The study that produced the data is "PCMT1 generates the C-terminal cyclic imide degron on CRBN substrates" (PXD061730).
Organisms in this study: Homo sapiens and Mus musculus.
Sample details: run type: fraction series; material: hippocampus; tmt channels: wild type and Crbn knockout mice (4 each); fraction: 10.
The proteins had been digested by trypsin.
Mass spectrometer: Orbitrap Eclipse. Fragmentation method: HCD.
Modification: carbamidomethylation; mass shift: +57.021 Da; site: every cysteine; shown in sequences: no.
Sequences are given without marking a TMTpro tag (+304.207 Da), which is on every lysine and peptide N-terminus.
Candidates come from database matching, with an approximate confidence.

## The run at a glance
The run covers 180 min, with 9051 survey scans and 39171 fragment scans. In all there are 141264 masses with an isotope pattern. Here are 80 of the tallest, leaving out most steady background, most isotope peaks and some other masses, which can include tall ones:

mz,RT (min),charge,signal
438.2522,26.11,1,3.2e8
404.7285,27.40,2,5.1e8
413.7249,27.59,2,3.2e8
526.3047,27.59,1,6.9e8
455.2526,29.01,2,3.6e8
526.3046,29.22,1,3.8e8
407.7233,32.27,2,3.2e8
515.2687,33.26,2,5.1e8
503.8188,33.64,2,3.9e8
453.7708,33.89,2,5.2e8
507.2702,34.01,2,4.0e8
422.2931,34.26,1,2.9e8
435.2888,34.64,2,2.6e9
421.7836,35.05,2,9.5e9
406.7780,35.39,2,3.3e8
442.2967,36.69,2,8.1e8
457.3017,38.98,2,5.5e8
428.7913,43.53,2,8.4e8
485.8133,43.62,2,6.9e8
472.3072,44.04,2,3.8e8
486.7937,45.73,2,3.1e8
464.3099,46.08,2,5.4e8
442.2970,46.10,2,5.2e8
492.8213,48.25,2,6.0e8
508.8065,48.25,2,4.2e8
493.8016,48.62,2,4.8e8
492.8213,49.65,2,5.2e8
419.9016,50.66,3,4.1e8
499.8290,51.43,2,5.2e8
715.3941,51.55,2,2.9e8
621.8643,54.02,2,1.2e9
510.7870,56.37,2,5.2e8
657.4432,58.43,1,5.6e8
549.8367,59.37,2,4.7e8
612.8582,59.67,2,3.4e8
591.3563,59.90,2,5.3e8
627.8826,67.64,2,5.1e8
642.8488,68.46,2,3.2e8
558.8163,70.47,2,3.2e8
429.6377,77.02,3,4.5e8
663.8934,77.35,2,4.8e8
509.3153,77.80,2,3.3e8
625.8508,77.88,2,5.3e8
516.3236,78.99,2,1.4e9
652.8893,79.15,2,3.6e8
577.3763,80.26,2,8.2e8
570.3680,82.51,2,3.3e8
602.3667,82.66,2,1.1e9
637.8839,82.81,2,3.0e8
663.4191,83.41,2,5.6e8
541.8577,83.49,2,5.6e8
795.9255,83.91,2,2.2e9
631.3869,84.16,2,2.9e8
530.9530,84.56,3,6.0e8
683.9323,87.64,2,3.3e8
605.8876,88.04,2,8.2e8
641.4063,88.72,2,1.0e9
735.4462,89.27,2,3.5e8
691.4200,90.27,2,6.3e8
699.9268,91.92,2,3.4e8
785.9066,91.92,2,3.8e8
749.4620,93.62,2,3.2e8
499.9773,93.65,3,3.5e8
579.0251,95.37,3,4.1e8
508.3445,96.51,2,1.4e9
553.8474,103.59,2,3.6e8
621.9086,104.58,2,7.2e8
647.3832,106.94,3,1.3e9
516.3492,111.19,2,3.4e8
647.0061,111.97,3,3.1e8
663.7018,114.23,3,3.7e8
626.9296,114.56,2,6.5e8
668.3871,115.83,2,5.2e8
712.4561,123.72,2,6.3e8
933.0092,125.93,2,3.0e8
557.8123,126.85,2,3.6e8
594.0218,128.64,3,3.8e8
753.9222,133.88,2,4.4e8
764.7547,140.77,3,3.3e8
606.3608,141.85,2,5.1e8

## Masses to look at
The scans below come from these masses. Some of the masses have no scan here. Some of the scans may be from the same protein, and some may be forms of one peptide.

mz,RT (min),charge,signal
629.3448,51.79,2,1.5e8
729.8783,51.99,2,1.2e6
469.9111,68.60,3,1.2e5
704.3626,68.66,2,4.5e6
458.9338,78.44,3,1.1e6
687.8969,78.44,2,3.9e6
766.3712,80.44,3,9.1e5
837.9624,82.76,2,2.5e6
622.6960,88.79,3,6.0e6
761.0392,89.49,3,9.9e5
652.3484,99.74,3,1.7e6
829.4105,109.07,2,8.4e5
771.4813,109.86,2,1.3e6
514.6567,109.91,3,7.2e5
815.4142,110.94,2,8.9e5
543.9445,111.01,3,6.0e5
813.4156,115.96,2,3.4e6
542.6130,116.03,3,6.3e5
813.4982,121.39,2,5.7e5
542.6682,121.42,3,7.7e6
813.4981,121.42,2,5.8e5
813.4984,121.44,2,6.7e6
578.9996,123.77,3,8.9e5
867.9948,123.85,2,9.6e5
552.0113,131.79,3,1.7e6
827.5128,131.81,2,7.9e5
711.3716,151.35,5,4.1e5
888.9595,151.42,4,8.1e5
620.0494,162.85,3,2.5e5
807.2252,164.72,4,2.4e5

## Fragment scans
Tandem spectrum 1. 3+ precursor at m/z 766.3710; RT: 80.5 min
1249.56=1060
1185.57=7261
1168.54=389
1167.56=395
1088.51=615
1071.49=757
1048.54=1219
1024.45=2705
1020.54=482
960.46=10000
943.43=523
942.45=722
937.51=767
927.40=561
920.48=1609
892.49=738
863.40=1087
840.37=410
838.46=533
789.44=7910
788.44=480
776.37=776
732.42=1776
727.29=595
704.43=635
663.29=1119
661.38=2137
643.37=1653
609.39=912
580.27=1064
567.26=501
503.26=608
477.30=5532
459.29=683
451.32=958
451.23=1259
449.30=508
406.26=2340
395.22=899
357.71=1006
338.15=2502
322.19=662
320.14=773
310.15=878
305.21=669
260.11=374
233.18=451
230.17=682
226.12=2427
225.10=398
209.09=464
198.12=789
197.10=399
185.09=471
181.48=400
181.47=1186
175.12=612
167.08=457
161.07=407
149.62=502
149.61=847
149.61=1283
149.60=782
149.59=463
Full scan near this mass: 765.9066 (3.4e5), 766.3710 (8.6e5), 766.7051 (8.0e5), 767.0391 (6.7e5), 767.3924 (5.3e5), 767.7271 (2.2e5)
Labelled peaks: 175.12 is y1 +R; 567.26 is y5; 727.29 is y6 +C; 840.37 is y7 +L; 927.40 is y8 +S; 1024.45 is y9 +P; 1249.56 is y11 +PQ; 406.26 is b1 +T; 477.30 is b2 +A; 661.38 is b4 +PS; 732.42 is b5 +A; 789.44 is b6 +G; 920.48 is b7 +M; 1048.54 is b8 +Q; 503.26 is y5-CH4SO; 663.29 is y6-CH4SO; 776.37 is y7-CH4SO; 863.40 is y8-CH4SO; 960.46 is y9-CH4SO; 1088.51 is y10-CH4SO; 1185.57 is y11-CH4SO; 459.29 is b2-H2O; 643.37 is b4-H2O; 449.30 is a2; 704.43 is a5; 892.49 is a7; 1020.54 is a8; 260.11 is internal AGM; 451.23 is internal QPQP; 305.21 is cleaved tag
Assignment: TAPSAGMQPQPSLCSSAM(+15.99)R
Certainty: very strong, 99%
Could also be: n/a

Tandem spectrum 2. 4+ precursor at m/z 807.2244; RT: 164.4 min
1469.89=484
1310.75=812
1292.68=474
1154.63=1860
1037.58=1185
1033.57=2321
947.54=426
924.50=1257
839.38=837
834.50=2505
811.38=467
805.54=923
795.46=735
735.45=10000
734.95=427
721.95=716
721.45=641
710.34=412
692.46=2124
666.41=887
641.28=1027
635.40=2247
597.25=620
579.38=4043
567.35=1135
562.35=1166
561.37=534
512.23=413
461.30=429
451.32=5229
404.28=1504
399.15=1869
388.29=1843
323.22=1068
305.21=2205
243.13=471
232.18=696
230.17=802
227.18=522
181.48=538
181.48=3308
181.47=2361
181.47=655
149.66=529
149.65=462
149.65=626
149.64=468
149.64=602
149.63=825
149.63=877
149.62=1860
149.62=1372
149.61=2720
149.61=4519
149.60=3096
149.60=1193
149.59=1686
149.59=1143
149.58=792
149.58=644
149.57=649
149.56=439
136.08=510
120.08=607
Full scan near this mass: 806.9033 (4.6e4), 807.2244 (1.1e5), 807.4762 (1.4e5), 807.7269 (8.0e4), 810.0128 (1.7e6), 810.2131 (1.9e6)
Labelled peaks: 451.32 is y1 +K; 579.38 is y2 +Q; 692.46 is y3 +L; 805.54 is y4 +L; 404.28 is b1 +V; 567.35 is b2 +Y; 666.41 is b3 +V; 795.46 is b4 +E; 924.50 is b5 +E; 1037.58 is b6 +L; 1469.89 is b7 +K; 735.45 is b7^2; 834.50 is b9^2 +PT; 947.54 is b11^2 +PE; 1033.57 is b13^2 +GD; 1154.63 is b15^2 +LE; 561.37 is y2-H2O; 562.35 is y2-NH3; 227.18 is internal IL; 243.13 is internal EL; 399.15 is internal PEGD; 512.23 is internal PEGDL; 597.25 is internal PTPEGD; 641.28 is internal PEGDLE; 136.08 is imm. Y; 305.21 is cleaved tag
Assignment: VYVEELKPTPEGDLEILLQK
Certainty: very strong, 99%
Could also be: n/a

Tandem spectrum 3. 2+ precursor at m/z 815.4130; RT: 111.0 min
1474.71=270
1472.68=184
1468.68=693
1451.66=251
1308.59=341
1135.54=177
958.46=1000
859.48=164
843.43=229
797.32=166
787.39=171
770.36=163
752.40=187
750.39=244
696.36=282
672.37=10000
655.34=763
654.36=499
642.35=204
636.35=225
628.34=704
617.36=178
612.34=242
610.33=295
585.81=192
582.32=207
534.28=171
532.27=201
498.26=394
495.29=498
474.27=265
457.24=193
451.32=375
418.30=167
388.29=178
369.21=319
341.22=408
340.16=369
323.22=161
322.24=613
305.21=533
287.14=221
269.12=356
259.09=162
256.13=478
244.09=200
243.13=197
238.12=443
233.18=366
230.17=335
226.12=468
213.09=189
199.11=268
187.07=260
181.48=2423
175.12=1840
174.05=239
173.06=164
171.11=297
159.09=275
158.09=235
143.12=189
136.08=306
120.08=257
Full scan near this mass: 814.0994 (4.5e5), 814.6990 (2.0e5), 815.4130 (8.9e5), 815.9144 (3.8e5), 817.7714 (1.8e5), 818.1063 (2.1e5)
Labelled peaks: 175.12 is y1 +R; 474.27 is y4 +GLE; 672.37 is y6 +PT; 787.39 is y7 +D; 1135.54 is y10 +SNF; 495.29 is b1 +W(+3.99); 582.32 is b2 +S; 696.36 is b3 +N; 843.43 is b4 +F; 958.46 is b5 +D; 158.09 is y1-NH3; 287.14 is y2-NH3; 457.24 is y4-NH3; 654.36 is y6-H2O; 655.34 is y6-NH3; 770.36 is y7-NH3; 143.12 is internal GL-CO; 171.11 is internal GL; 199.11 is internal PT; 213.09 is internal DP; 238.12 is internal PTG-H2O; 243.13 is internal LE; 256.13 is internal PTG; 369.21 is internal PTGL; 498.26 is internal PTGLE; 120.08 is imm. F; 159.09 is imm. W; 305.21 is cleaved tag
Assignment: W(+3.99)SNFDPTGLER
Certainty: strong, 90%
Could also be: n/a

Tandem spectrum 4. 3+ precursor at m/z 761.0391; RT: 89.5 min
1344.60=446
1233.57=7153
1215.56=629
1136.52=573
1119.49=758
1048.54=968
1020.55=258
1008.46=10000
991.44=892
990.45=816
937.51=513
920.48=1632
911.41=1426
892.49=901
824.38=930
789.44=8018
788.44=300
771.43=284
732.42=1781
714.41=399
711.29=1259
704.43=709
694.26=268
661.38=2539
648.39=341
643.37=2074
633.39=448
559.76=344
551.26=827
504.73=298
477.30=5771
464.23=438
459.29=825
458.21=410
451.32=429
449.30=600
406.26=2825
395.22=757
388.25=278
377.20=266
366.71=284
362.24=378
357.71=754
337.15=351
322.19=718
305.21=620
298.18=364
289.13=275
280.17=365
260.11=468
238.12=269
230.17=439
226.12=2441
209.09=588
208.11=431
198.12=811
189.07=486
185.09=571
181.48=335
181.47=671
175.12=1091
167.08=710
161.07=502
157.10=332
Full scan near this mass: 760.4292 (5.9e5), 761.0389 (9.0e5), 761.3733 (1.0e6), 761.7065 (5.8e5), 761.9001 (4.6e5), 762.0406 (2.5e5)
Compared with scan 1, this peptide measures about 16.00 Da lighter. Recurring here: that scan's b1, b2, b4, b5, b6, b7, b8 and y1. Shifted by that mass: scan 1's y5 to 551.26, y6 to 711.29, y7 to 824.38, y8 to 911.41, y9 to 1008.46.
Labelled peaks: 175.12 is y1 +R; 377.20 is y3 +AM; 464.23 is y4 +S; 551.26 is y5 +S; 711.29 is y6 +C; 824.38 is y7 +L; 911.41 is y8 +S; 1008.46 is y9 +P; 504.73 is y9^2; 1136.52 is y10 +Q; 1233.57 is y11 +P; 406.26 is b1 +T; 477.30 is b2 +A; 661.38 is b4 +PS; 732.42 is b5 +A; 789.44 is b6 +G; 920.48 is b7 +M; 1048.54 is b8 +Q; 289.13 is y2-NH3; 694.26 is y6-NH3; 990.45 is y9-H2O; 991.44 is y9-NH3; 1119.49 is y10-NH3; 559.76 is y10-H2O^2; 1215.56 is y11-H2O; 1344.60 is y12-NH3; 459.29 is b2-H2O; 643.37 is b4-H2O; 714.41 is b5-H2O; 771.43 is b6-H2O; 449.30 is a2; 633.39 is a4; 704.43 is a5; 892.49 is a7; 1020.55 is a8; 157.10 is internal PS-CO; 161.07 is internal GM-CO; 167.08 is internal PS-H2O; 185.09 is internal PS; 189.07 is internal GM; 198.12 is internal QP-CO; 226.12 is internal QP; 260.11 is internal MQ; 280.17 is internal PSL-H2O; 298.18 is internal PSL; 458.21 is internal PSLC; 305.21 is cleaved tag
Assignment: TAPSAGMQPQPSLCSSAMR
Certainty: very strong, 99%
Could also be: n/a

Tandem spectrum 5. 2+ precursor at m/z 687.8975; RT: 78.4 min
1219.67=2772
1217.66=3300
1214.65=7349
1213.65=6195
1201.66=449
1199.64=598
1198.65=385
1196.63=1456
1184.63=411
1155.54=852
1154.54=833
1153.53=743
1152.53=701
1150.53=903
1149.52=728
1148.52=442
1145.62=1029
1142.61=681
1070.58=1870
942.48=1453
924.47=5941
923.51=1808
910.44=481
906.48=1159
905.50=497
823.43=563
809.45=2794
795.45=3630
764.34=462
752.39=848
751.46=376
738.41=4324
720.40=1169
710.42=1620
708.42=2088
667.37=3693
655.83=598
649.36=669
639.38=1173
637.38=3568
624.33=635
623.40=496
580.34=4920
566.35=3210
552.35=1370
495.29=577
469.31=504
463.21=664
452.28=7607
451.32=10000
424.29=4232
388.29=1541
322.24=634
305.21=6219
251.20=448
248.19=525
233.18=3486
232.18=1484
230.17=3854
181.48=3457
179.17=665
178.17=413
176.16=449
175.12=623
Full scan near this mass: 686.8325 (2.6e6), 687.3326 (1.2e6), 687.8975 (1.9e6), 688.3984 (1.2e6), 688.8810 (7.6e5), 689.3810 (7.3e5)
Labelled peaks: 451.32 is y1 +K; 566.35 is y2 +D; 637.38 is y3 +A; 708.42 is y4 +A; 795.45 is y5 +S; 923.51 is y6 +Q; 452.28 is b1 +F; 580.34 is b2 +Q; 667.37 is b3 +S; 738.41 is b4 +A; 809.45 is b5 +A; 924.47 is b6 +D; 905.50 is y6-H2O; 649.36 is b3-H2O; 720.40 is b4-H2O; 424.29 is a1; 552.35 is a2; 639.38 is a3; 710.42 is a4; 305.21 is cleaved tag
Assignment: FQSAADK
Certainty: very strong, 99%
Could also be: n/a

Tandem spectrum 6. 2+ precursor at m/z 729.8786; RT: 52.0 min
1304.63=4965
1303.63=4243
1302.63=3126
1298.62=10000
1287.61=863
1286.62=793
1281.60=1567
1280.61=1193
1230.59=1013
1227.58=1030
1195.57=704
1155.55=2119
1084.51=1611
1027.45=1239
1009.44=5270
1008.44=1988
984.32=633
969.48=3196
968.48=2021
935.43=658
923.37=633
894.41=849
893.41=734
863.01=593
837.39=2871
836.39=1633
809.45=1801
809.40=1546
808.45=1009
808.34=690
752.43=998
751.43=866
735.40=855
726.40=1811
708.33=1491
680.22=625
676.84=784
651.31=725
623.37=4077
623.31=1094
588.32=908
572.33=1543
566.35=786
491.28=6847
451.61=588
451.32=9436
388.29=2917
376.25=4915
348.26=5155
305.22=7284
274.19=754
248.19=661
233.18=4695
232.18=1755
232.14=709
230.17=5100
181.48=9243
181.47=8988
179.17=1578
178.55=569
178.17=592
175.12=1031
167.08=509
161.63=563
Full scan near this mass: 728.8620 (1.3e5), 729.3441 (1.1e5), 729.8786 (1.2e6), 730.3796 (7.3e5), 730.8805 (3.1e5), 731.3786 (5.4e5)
Labelled peaks: 451.32 is y1 +K; 566.35 is y2 +D; 623.37 is y3 +G; 751.43 is y4 +Q; 808.45 is y5 +G; 968.48 is y6 +C; 376.25 is b1 +A; 491.28 is b2 +D; 651.31 is b3 +C; 708.33 is b4 +G; 836.39 is b5 +Q; 893.41 is b6 +G; 1008.44 is b7 +D; 348.26 is a1; 623.31 is a3; 305.22 is cleaved tag
Assignment: ADCGQGDK
Certainty: very strong, 99%
Could also be: n/a

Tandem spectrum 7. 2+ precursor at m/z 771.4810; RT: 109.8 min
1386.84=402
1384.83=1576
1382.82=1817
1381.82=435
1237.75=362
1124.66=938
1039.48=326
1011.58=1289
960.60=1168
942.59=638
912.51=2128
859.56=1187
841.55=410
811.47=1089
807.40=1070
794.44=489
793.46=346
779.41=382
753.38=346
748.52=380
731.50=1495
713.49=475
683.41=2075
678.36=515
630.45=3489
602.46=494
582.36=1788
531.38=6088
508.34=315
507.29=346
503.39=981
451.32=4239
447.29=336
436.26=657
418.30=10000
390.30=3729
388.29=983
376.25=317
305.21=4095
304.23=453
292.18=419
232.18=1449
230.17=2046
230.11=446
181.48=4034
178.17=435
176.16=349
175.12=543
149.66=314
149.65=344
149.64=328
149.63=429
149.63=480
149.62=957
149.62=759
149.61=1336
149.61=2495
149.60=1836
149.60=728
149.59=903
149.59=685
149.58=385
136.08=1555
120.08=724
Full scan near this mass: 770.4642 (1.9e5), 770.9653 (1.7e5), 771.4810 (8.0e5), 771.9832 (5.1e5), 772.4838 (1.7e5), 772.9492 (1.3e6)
Labelled peaks: 451.32 is y1 +K; 582.36 is y2 +M; 683.41 is y3 +T; 811.47 is y4 +Q; 912.51 is y5 +T; 1011.58 is y6 +V; 1124.66 is y7 +I; 418.30 is b1 +L; 531.38 is b2 +I; 630.45 is b3 +V; 731.50 is b4 +T; 859.56 is b5 +Q; 960.60 is b6 +T; 793.46 is y4-H2O; 794.44 is y4-NH3; 713.49 is b4-H2O; 841.55 is b5-H2O; 942.59 is b6-H2O; 390.30 is a1; 503.39 is a2; 602.46 is a3; 230.11 is internal TQ; 305.21 is cleaved tag
Assignment: LIVTQTMK
Certainty: very strong, 99%
Could also be: n/a

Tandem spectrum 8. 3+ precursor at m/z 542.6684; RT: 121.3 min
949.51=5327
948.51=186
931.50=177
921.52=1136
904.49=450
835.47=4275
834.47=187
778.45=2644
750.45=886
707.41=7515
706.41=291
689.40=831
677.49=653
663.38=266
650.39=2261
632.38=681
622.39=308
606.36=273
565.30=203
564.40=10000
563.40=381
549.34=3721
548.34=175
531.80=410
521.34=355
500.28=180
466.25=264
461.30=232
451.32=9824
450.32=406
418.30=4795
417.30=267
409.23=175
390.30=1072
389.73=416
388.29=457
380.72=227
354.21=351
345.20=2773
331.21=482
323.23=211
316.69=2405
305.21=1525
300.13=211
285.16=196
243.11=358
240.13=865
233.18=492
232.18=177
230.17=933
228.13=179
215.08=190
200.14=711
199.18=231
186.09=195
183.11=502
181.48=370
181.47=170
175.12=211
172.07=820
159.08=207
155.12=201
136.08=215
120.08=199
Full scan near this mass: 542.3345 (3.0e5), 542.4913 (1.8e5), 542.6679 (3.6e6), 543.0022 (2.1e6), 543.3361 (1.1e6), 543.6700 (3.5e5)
Labelled peaks: 451.32 is y1 +K; 564.40 is y2 +L; 677.49 is y3 +I; 418.30 is b1 +L; 549.34 is b2 +M; 650.39 is b3 +T; 707.41 is b4 +G; 778.45 is b5 +A; 835.47 is b6 +G; 949.51 is b7 +N; 632.38 is b3-H2O; 689.40 is b4-H2O; 931.50 is b7-H2O; 390.30 is a1; 521.34 is a2; 622.39 is a3; 750.45 is a5; 921.52 is a7; 159.08 is internal TG; 172.07 is internal GN; 186.09 is internal GAG; 200.14 is internal NI-CO; 228.13 is internal NI; 243.11 is internal AGN; 285.16 is internal GNI; 300.13 is internal GAGN; 305.21 is cleaved tag
Assignment: LMTGAGNILK
Certainty: very strong, 99%
Could also be: n/a

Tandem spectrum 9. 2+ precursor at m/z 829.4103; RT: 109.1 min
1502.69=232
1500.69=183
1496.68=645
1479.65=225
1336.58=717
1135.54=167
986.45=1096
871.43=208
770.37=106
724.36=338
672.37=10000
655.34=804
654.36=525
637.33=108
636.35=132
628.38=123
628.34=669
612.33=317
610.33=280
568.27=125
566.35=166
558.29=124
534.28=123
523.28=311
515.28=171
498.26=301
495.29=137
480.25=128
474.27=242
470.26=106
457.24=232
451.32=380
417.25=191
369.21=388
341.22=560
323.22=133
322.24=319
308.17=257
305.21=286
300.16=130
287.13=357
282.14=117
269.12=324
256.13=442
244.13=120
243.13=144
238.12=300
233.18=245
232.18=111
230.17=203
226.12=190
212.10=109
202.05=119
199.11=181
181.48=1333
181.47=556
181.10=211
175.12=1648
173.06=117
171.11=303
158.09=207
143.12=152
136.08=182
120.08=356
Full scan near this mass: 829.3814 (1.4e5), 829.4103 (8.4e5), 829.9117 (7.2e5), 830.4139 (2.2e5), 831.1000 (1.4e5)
Against scan 3, this peptide measures about 27.99 Da heavier. Shared peaks include scan 3's y1, y4, y6 and y10. Moved by the same mass: scan 3's b1 to 523.28, b3 to 724.36, b4 to 871.43, b5 to 986.45.
Labelled peaks: 175.12 is y1 +R; 417.25 is y3 +LE; 474.27 is y4 +G; 672.37 is y6 +PT; 1135.54 is y10; 568.27 is y10^2; 523.28 is b1 +W(+31.99); 724.36 is b3 +SN; 871.43 is b4 +F; 986.45 is b5 +D; 158.09 is y1-NH3; 287.13 is y2-NH3; 457.24 is y4-NH3; 558.29 is y5-NH3; 654.36 is y6-H2O; 655.34 is y6-NH3; 770.37 is y7-NH3; 495.29 is a1; 143.12 is internal GL-CO; 171.11 is internal GL; 181.10 is internal PT-H2O; 199.11 is internal PT; 238.12 is internal PTG-H2O; 243.13 is internal LE; 256.13 is internal PTG; 282.14 is internal GLE-H2O; 300.16 is internal GLE; 369.21 is internal PTGL; 498.26 is internal PTGLE; 120.08 is imm. F; 305.21 is cleaved tag
Assignment: W(+31.99)SNFDPTGLER
Certainty: strong, 90%
Could also be: n/a

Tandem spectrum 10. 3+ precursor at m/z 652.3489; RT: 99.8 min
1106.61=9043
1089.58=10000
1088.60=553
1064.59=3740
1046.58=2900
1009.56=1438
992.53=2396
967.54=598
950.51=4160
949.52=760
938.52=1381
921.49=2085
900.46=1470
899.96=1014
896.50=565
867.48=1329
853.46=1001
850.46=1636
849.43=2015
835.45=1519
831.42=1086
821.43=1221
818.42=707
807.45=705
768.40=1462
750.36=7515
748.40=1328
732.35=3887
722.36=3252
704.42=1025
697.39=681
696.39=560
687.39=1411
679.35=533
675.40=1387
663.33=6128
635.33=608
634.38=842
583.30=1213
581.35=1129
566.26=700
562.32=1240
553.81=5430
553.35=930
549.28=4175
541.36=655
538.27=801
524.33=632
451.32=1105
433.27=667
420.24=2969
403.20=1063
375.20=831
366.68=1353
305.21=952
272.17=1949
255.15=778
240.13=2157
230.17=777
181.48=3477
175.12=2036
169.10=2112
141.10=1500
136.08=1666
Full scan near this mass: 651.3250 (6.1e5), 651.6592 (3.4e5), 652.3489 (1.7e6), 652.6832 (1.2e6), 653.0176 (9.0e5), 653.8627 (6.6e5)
Labelled peaks: 175.12 is y1 +R; 272.17 is y2 +P; 541.36 is y4 +LR; 704.42 is y5 +Y; 867.48 is y6 +Y; 938.52 is y7 +A; 1009.56 is y8 +A; 1106.61 is y9 +P; 553.81 is y9^2; 768.40 is y13^2; 420.24 is b1 +D; 549.28 is b2 +E; 663.33 is b3 +N; 750.36 is b4 +S; 849.43 is b5 +V; 255.15 is y2-NH3; 524.33 is y4-NH3; 687.39 is y5-NH3; 850.46 is y6-NH3; 921.49 is y7-NH3; 992.53 is y8-NH3; 1089.58 is y9-NH3; 732.35 is b4-H2O; 831.42 is b5-H2O; 635.33 is a3; 722.36 is a4; 821.43 is a5; 141.10 is internal PA-CO; 169.10 is internal PA; 240.13 is internal PAA; 403.20 is internal PAAY; 566.26 is internal PAAYY; 679.35 is internal PAAYYL; 136.08 is imm. Y; 305.21 is cleaved tag
Assignment: DENSVPAAYYLRPR
Certainty: very strong, 99%
Could also be: n/a

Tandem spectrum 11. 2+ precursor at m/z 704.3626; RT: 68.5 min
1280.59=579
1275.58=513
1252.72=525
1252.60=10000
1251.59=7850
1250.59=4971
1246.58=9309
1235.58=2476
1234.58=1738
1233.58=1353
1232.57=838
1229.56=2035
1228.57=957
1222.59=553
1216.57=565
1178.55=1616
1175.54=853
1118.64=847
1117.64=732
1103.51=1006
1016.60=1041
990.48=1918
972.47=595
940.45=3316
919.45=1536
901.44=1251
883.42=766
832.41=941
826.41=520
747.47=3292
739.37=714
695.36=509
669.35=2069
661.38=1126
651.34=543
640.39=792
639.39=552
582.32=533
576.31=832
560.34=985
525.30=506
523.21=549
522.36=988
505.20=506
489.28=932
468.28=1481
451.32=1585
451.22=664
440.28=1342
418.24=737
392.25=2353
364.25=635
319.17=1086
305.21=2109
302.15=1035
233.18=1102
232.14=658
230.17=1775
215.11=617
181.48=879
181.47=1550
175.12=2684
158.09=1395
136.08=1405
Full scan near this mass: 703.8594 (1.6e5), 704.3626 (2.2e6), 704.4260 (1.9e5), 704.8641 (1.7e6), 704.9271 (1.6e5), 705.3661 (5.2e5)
Labelled peaks: 175.12 is y1 +R; 232.14 is y2 +G; 319.17 is y3 +S; 418.24 is y4 +V; 489.28 is y5 +A; 576.31 is y6 +S; 739.37 is y7 +Y; 826.41 is y8 +S; 883.42 is y9 +G; 940.45 is y10 +G; 468.28 is b1 +Y; 525.30 is b2 +G; 582.32 is b3 +G; 669.35 is b4 +S; 832.41 is b5 +Y; 919.45 is b6 +S; 990.48 is b7 +A; 158.09 is y1-NH3; 215.11 is y2-NH3; 302.15 is y3-NH3; 651.34 is b4-H2O; 901.44 is b6-H2O; 972.47 is b7-H2O; 440.28 is a1; 695.36 is precursor-H2O^2; 136.08 is imm. Y; 305.21 is cleaved tag
Assignment: YGGSYSAVSGR
Certainty: very strong, 99%
Could also be: n/a

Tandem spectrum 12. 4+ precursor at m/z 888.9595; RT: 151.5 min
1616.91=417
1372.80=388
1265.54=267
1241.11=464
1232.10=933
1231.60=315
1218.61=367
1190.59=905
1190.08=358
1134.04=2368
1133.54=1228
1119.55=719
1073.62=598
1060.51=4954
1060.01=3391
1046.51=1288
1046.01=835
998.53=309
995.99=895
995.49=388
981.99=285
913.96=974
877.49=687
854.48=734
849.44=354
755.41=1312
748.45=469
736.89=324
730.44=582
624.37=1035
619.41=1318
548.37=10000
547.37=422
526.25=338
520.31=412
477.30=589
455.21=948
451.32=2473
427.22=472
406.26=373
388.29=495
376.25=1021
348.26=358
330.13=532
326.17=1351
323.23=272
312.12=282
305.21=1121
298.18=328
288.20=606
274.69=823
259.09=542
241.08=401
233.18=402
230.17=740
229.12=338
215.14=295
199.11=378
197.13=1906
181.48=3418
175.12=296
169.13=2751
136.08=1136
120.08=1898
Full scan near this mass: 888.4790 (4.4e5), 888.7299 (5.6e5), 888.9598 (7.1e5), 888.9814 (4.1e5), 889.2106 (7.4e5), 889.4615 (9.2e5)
Labelled peaks: 451.32 is y1 +K; 548.37 is y2 +P; 274.69 is y2^2; 619.41 is y3 +A; 748.45 is y4 +E; 877.49 is y5 +E; 1073.62 is y7 +PV; 376.25 is b1 +A; 477.30 is b2 +T; 624.37 is b3 +F; 755.41 is b4 +M; 854.48 is b5 +V; 998.53 is b7 +GS; 1218.61 is b9 +YG; 849.44 is b13^2; 913.96 is b14^2 +E; 995.49 is b15^2 +Y; 1060.01 is b16^2 +E; 1133.54 is b17^2 +F; 1190.08 is b18^2 +L; 730.44 is y4-H2O; 1231.60 is b19-H2O^2; 1232.10 is b19-NH3^2; 348.26 is a1; 169.13 is internal PV-CO; 197.13 is internal PV; 199.11 is internal TP; 215.14 is internal LT; 229.12 is internal VE; 241.08 is internal EE-H2O; 259.09 is internal EE; 298.18 is internal TPV; 312.12 is internal EEA-H2O; 326.17 is internal PVE; 330.13 is internal EEA; 427.22 is internal TPVE; 455.21 is internal PVEE; 526.25 is internal PVEEA; 120.08 is imm. F; 136.08 is imm. Y; 305.21 is cleaved tag; 995.99 is b15^2 iso1; 1060.51 is b16^2 iso1; 1134.04 is b17^2 iso1; 1190.59 is b18^2 iso1
Assignment: ATFMVGSYGPRPEEYEFLTPVEEAPK
Certainty: very strong, 99%
Could also be: n/a

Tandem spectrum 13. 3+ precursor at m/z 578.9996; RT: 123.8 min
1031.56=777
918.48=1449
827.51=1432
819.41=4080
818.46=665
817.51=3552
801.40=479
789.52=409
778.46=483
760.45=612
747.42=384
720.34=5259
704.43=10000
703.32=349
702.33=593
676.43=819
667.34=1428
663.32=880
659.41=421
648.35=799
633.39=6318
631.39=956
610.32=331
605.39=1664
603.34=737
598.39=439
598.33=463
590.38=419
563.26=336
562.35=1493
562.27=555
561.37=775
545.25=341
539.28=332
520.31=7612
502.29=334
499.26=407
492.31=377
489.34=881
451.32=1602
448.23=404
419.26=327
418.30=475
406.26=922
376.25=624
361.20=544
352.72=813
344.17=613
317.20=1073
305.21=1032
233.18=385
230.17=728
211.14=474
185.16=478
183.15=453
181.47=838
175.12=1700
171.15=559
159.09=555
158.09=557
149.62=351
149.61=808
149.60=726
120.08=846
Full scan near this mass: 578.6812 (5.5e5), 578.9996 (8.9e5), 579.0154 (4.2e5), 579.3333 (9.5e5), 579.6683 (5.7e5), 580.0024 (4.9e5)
Labelled peaks: 175.12 is y1 +R; 361.20 is y2 +W; 448.23 is y3 +S; 562.27 is y4 +N; 663.32 is y5 +T; 720.34 is y6 +G; 819.41 is y7 +V; 918.48 is y8 +V; 1031.56 is y9 +L; 406.26 is b1 +T; 520.31 is b2 +N; 633.39 is b3 +L; 704.43 is b4 +A; 817.51 is b5 +L; 158.09 is y1-NH3; 344.17 is y2-NH3; 545.25 is y4-NH3; 702.33 is y6-H2O; 801.40 is y7-H2O; 502.29 is b2-H2O; 492.31 is a2; 605.39 is a3; 676.43 is a4; 789.52 is a5; 159.09 is imm. W; 305.21 is cleaved tag
Assignment: TNLALVVGTNSWR
Certainty: very strong, 99%
Could also be: n/a

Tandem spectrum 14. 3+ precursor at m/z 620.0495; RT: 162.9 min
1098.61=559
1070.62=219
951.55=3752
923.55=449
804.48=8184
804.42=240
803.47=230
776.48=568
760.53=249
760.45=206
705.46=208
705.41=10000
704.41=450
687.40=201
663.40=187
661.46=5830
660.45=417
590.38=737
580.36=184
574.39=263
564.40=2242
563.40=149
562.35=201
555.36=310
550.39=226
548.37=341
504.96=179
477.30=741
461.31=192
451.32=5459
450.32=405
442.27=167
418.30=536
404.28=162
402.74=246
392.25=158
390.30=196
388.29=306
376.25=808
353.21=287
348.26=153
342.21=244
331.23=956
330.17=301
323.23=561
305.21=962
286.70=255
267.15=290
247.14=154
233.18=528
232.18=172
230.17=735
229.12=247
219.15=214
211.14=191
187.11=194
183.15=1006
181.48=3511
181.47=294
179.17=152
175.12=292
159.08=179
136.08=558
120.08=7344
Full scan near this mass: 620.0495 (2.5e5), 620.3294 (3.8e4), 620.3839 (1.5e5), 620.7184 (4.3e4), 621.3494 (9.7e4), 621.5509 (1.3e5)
Labelled peaks: 451.32 is y1 +K; 564.40 is y2 +L; 661.46 is y3 +P; 331.23 is y3^2; 760.53 is y4 +V; 376.25 is b1 +A; 477.30 is b2 +T; 590.38 is b3 +L; 705.41 is b4 +D; 804.48 is b5 +V; 951.55 is b6 +F; 1098.61 is b7 +F; 687.40 is b4-H2O; 348.26 is a1; 776.48 is a5; 923.55 is a6; 1070.62 is a7; 183.15 is internal PL-CO; 211.14 is internal PL; 219.15 is internal VF-CO; 229.12 is internal LD; 247.14 is internal VF; 330.17 is internal TLD; 120.08 is imm. F; 305.21 is cleaved tag
Assignment: ATLDVFFVPLK
Certainty: very strong, 99%
Could also be: n/a

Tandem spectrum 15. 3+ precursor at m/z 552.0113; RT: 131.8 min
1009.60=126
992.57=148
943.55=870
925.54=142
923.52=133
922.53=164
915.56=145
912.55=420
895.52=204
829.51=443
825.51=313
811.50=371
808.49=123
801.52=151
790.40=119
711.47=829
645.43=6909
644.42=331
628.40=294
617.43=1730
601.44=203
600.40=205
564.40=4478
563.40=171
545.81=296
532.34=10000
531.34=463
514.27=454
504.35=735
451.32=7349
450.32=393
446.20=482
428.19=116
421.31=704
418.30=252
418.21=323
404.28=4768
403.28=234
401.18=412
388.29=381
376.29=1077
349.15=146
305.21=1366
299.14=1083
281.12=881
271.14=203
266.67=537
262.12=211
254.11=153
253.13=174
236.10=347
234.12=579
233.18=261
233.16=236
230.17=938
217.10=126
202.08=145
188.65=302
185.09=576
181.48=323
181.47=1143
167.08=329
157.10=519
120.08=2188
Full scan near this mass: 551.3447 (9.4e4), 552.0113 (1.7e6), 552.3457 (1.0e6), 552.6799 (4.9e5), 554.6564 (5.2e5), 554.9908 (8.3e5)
Labelled peaks: 451.32 is y1 +K; 564.40 is y2 +L; 711.47 is y3 +F; 825.51 is y4 +N; 912.55 is y5 +S; 1009.60 is y6 +P; 404.28 is b1 +V; 532.34 is b2 +Q; 645.43 is b3 +L; 829.51 is b5 +PS; 943.55 is b6 +N; 808.49 is y4-NH3; 895.52 is y5-NH3; 992.57 is y6-NH3; 628.40 is b3-NH3; 811.50 is b5-H2O; 925.54 is b6-H2O; 376.29 is a1; 504.35 is a2; 617.43 is a3; 801.52 is a5; 915.56 is a6; 157.10 is internal PS-CO; 167.08 is internal PS-H2O; 185.09 is internal PS; 202.08 is internal SN; 234.12 is internal NF-CO; 262.12 is internal NF; 281.12 is internal PSN-H2O; 299.14 is internal PSN; 349.15 is internal SNF; 446.20 is internal PSNF; 120.08 is imm. F; 305.21 is cleaved tag
Assignment: VQLPSNFLK
Certainty: very strong, 99%
Could also be: n/a

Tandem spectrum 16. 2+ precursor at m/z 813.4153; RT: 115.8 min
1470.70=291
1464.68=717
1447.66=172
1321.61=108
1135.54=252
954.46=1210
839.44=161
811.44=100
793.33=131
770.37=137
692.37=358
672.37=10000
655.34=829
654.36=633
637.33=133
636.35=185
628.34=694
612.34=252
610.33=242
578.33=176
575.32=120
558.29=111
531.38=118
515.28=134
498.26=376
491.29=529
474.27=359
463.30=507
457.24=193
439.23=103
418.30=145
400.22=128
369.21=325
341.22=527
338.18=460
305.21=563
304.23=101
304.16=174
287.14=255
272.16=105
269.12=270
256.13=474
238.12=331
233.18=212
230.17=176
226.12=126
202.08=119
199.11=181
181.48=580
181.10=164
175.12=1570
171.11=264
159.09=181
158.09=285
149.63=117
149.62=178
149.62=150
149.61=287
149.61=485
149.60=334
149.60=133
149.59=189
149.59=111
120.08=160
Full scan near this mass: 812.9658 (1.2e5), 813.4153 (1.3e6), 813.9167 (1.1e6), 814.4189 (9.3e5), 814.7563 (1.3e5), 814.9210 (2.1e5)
Relative to scan 3, the neutral mass is about 4.00 Da lighter. Shared peaks include that scan's y1, y4, y6 and y10. Moved by the same mass: that scan's b1 to 491.29, b2 to 578.33, b3 to 692.37, b4 to 839.44, b5 to 954.46.
Labelled peaks: 175.12 is y1 +R; 304.16 is y2 +E; 474.27 is y4 +GL; 575.32 is y5 +T; 672.37 is y6 +P; 1135.54 is y10; 491.29 is b1 +W; 578.33 is b2 +S; 692.37 is b3 +N; 839.44 is b4 +F; 954.46 is b5 +D; 158.09 is y1-NH3; 287.14 is y2-NH3; 400.22 is y3-NH3; 457.24 is y4-NH3; 558.29 is y5-NH3; 654.36 is y6-H2O; 655.34 is y6-NH3; 770.37 is y7-NH3; 463.30 is a1; 811.44 is a4; 171.11 is internal GL; 181.10 is internal PT-H2O; 199.11 is internal PT; 202.08 is internal SN; 238.12 is internal PTG-H2O; 256.13 is internal PTG; 272.16 is internal TGL; 369.21 is internal PTGL; 498.26 is internal PTGLE; 120.08 is imm. F; 159.09 is imm. W; 305.21 is cleaved tag
Assignment: WSNFDPTGLER
Certainty: very strong, 99%
Could also be: n/a

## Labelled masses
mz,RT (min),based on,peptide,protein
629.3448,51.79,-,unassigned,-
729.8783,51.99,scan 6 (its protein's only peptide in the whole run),ADCGQGDK,Thumpd3 (rests on one peptide)
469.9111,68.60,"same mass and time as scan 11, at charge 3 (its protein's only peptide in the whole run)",YGGSYSAVSGR,Kcnma1 (rests on one peptide)
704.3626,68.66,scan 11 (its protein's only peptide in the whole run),YGGSYSAVSGR,Kcnma1 (rests on one peptide)
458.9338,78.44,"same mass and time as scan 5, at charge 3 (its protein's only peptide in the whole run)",FQSAADK,Max (rests on one peptide)
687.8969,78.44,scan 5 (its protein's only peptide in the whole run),FQSAADK,Max (rests on one peptide)
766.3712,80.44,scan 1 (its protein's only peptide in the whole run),TAPSAGMQPQPSLCSSAM(+15.99)R,CAMK2G (rests on one peptide)
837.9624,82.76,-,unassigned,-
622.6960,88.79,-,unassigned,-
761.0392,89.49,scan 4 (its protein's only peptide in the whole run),TAPSAGMQPQPSLCSSAMR,CAMK2G (rests on one peptide)
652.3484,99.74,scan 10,DENSVPAAYYLRPR,Nwd2
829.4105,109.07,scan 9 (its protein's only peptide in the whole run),W(+31.99)SNFDPTGLER,Atad3a (or a close relative) (rests on one peptide)
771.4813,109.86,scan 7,LIVTQTMK,"LGB of Bos taurus, a contaminant"
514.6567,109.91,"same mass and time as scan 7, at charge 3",LIVTQTMK,"LGB of Bos taurus, a contaminant"
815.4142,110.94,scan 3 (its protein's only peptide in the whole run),W(+3.99)SNFDPTGLER,Atad3a (or a close relative) (rests on one peptide)
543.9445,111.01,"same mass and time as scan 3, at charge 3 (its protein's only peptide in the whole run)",W(+3.99)SNFDPTGLER,Atad3a (or a close relative) (rests on one peptide)
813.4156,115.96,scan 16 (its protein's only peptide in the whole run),WSNFDPTGLER,Atad3a (or a close relative) (rests on one peptide)
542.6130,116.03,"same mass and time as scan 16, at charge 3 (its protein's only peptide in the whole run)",WSNFDPTGLER,Atad3a (or a close relative) (rests on one peptide)
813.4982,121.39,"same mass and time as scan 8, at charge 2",LMTGAGNILK,Slc8a1
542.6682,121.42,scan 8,LMTGAGNILK,Slc8a1
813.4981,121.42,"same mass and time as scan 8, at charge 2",LMTGAGNILK,Slc8a1
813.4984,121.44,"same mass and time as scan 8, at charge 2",LMTGAGNILK,Slc8a1
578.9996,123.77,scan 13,TNLALVVGTNSWR,Slc8a1
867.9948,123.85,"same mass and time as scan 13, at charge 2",TNLALVVGTNSWR,Slc8a1
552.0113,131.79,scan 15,VQLPSNFLK,Nwd2
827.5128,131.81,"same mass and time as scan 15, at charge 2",VQLPSNFLK,Nwd2
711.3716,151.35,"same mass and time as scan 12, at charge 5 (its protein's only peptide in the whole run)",ATFMVGSYGPRPEEYEFLTPVEEAPK,Arhgdib (rests on one peptide)
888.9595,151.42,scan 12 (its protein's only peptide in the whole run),ATFMVGSYGPRPEEYEFLTPVEEAPK,Arhgdib (rests on one peptide)
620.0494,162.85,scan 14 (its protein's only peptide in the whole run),ATLDVFFVPLK,Cdkn2aip (rests on one peptide)
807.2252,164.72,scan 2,VYVEELKPTPEGDLEILLQK,"LGB of Bos taurus, a contaminant"

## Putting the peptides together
- Scans 2 and 7: 2 peptides of Beta-lactoglobulin (LGB, P02754, Bos taurus), a common contaminant. These scans cover residues 17-24 and 57-76 of its 178 residues.
- Scans 8 and 13: 2 peptides of Sodium/calcium exchanger 1 (Slc8a1, P70414). These scans cover residues 368-377 and 730-742 of its 970 residues.
- Scans 10 and 15: 2 peptides of NACHT and WD repeat domain-containing protein 2 (Nwd2, Q6P5U7). These scans cover residues 164-177 and 1517-1525 of its 1742 residues.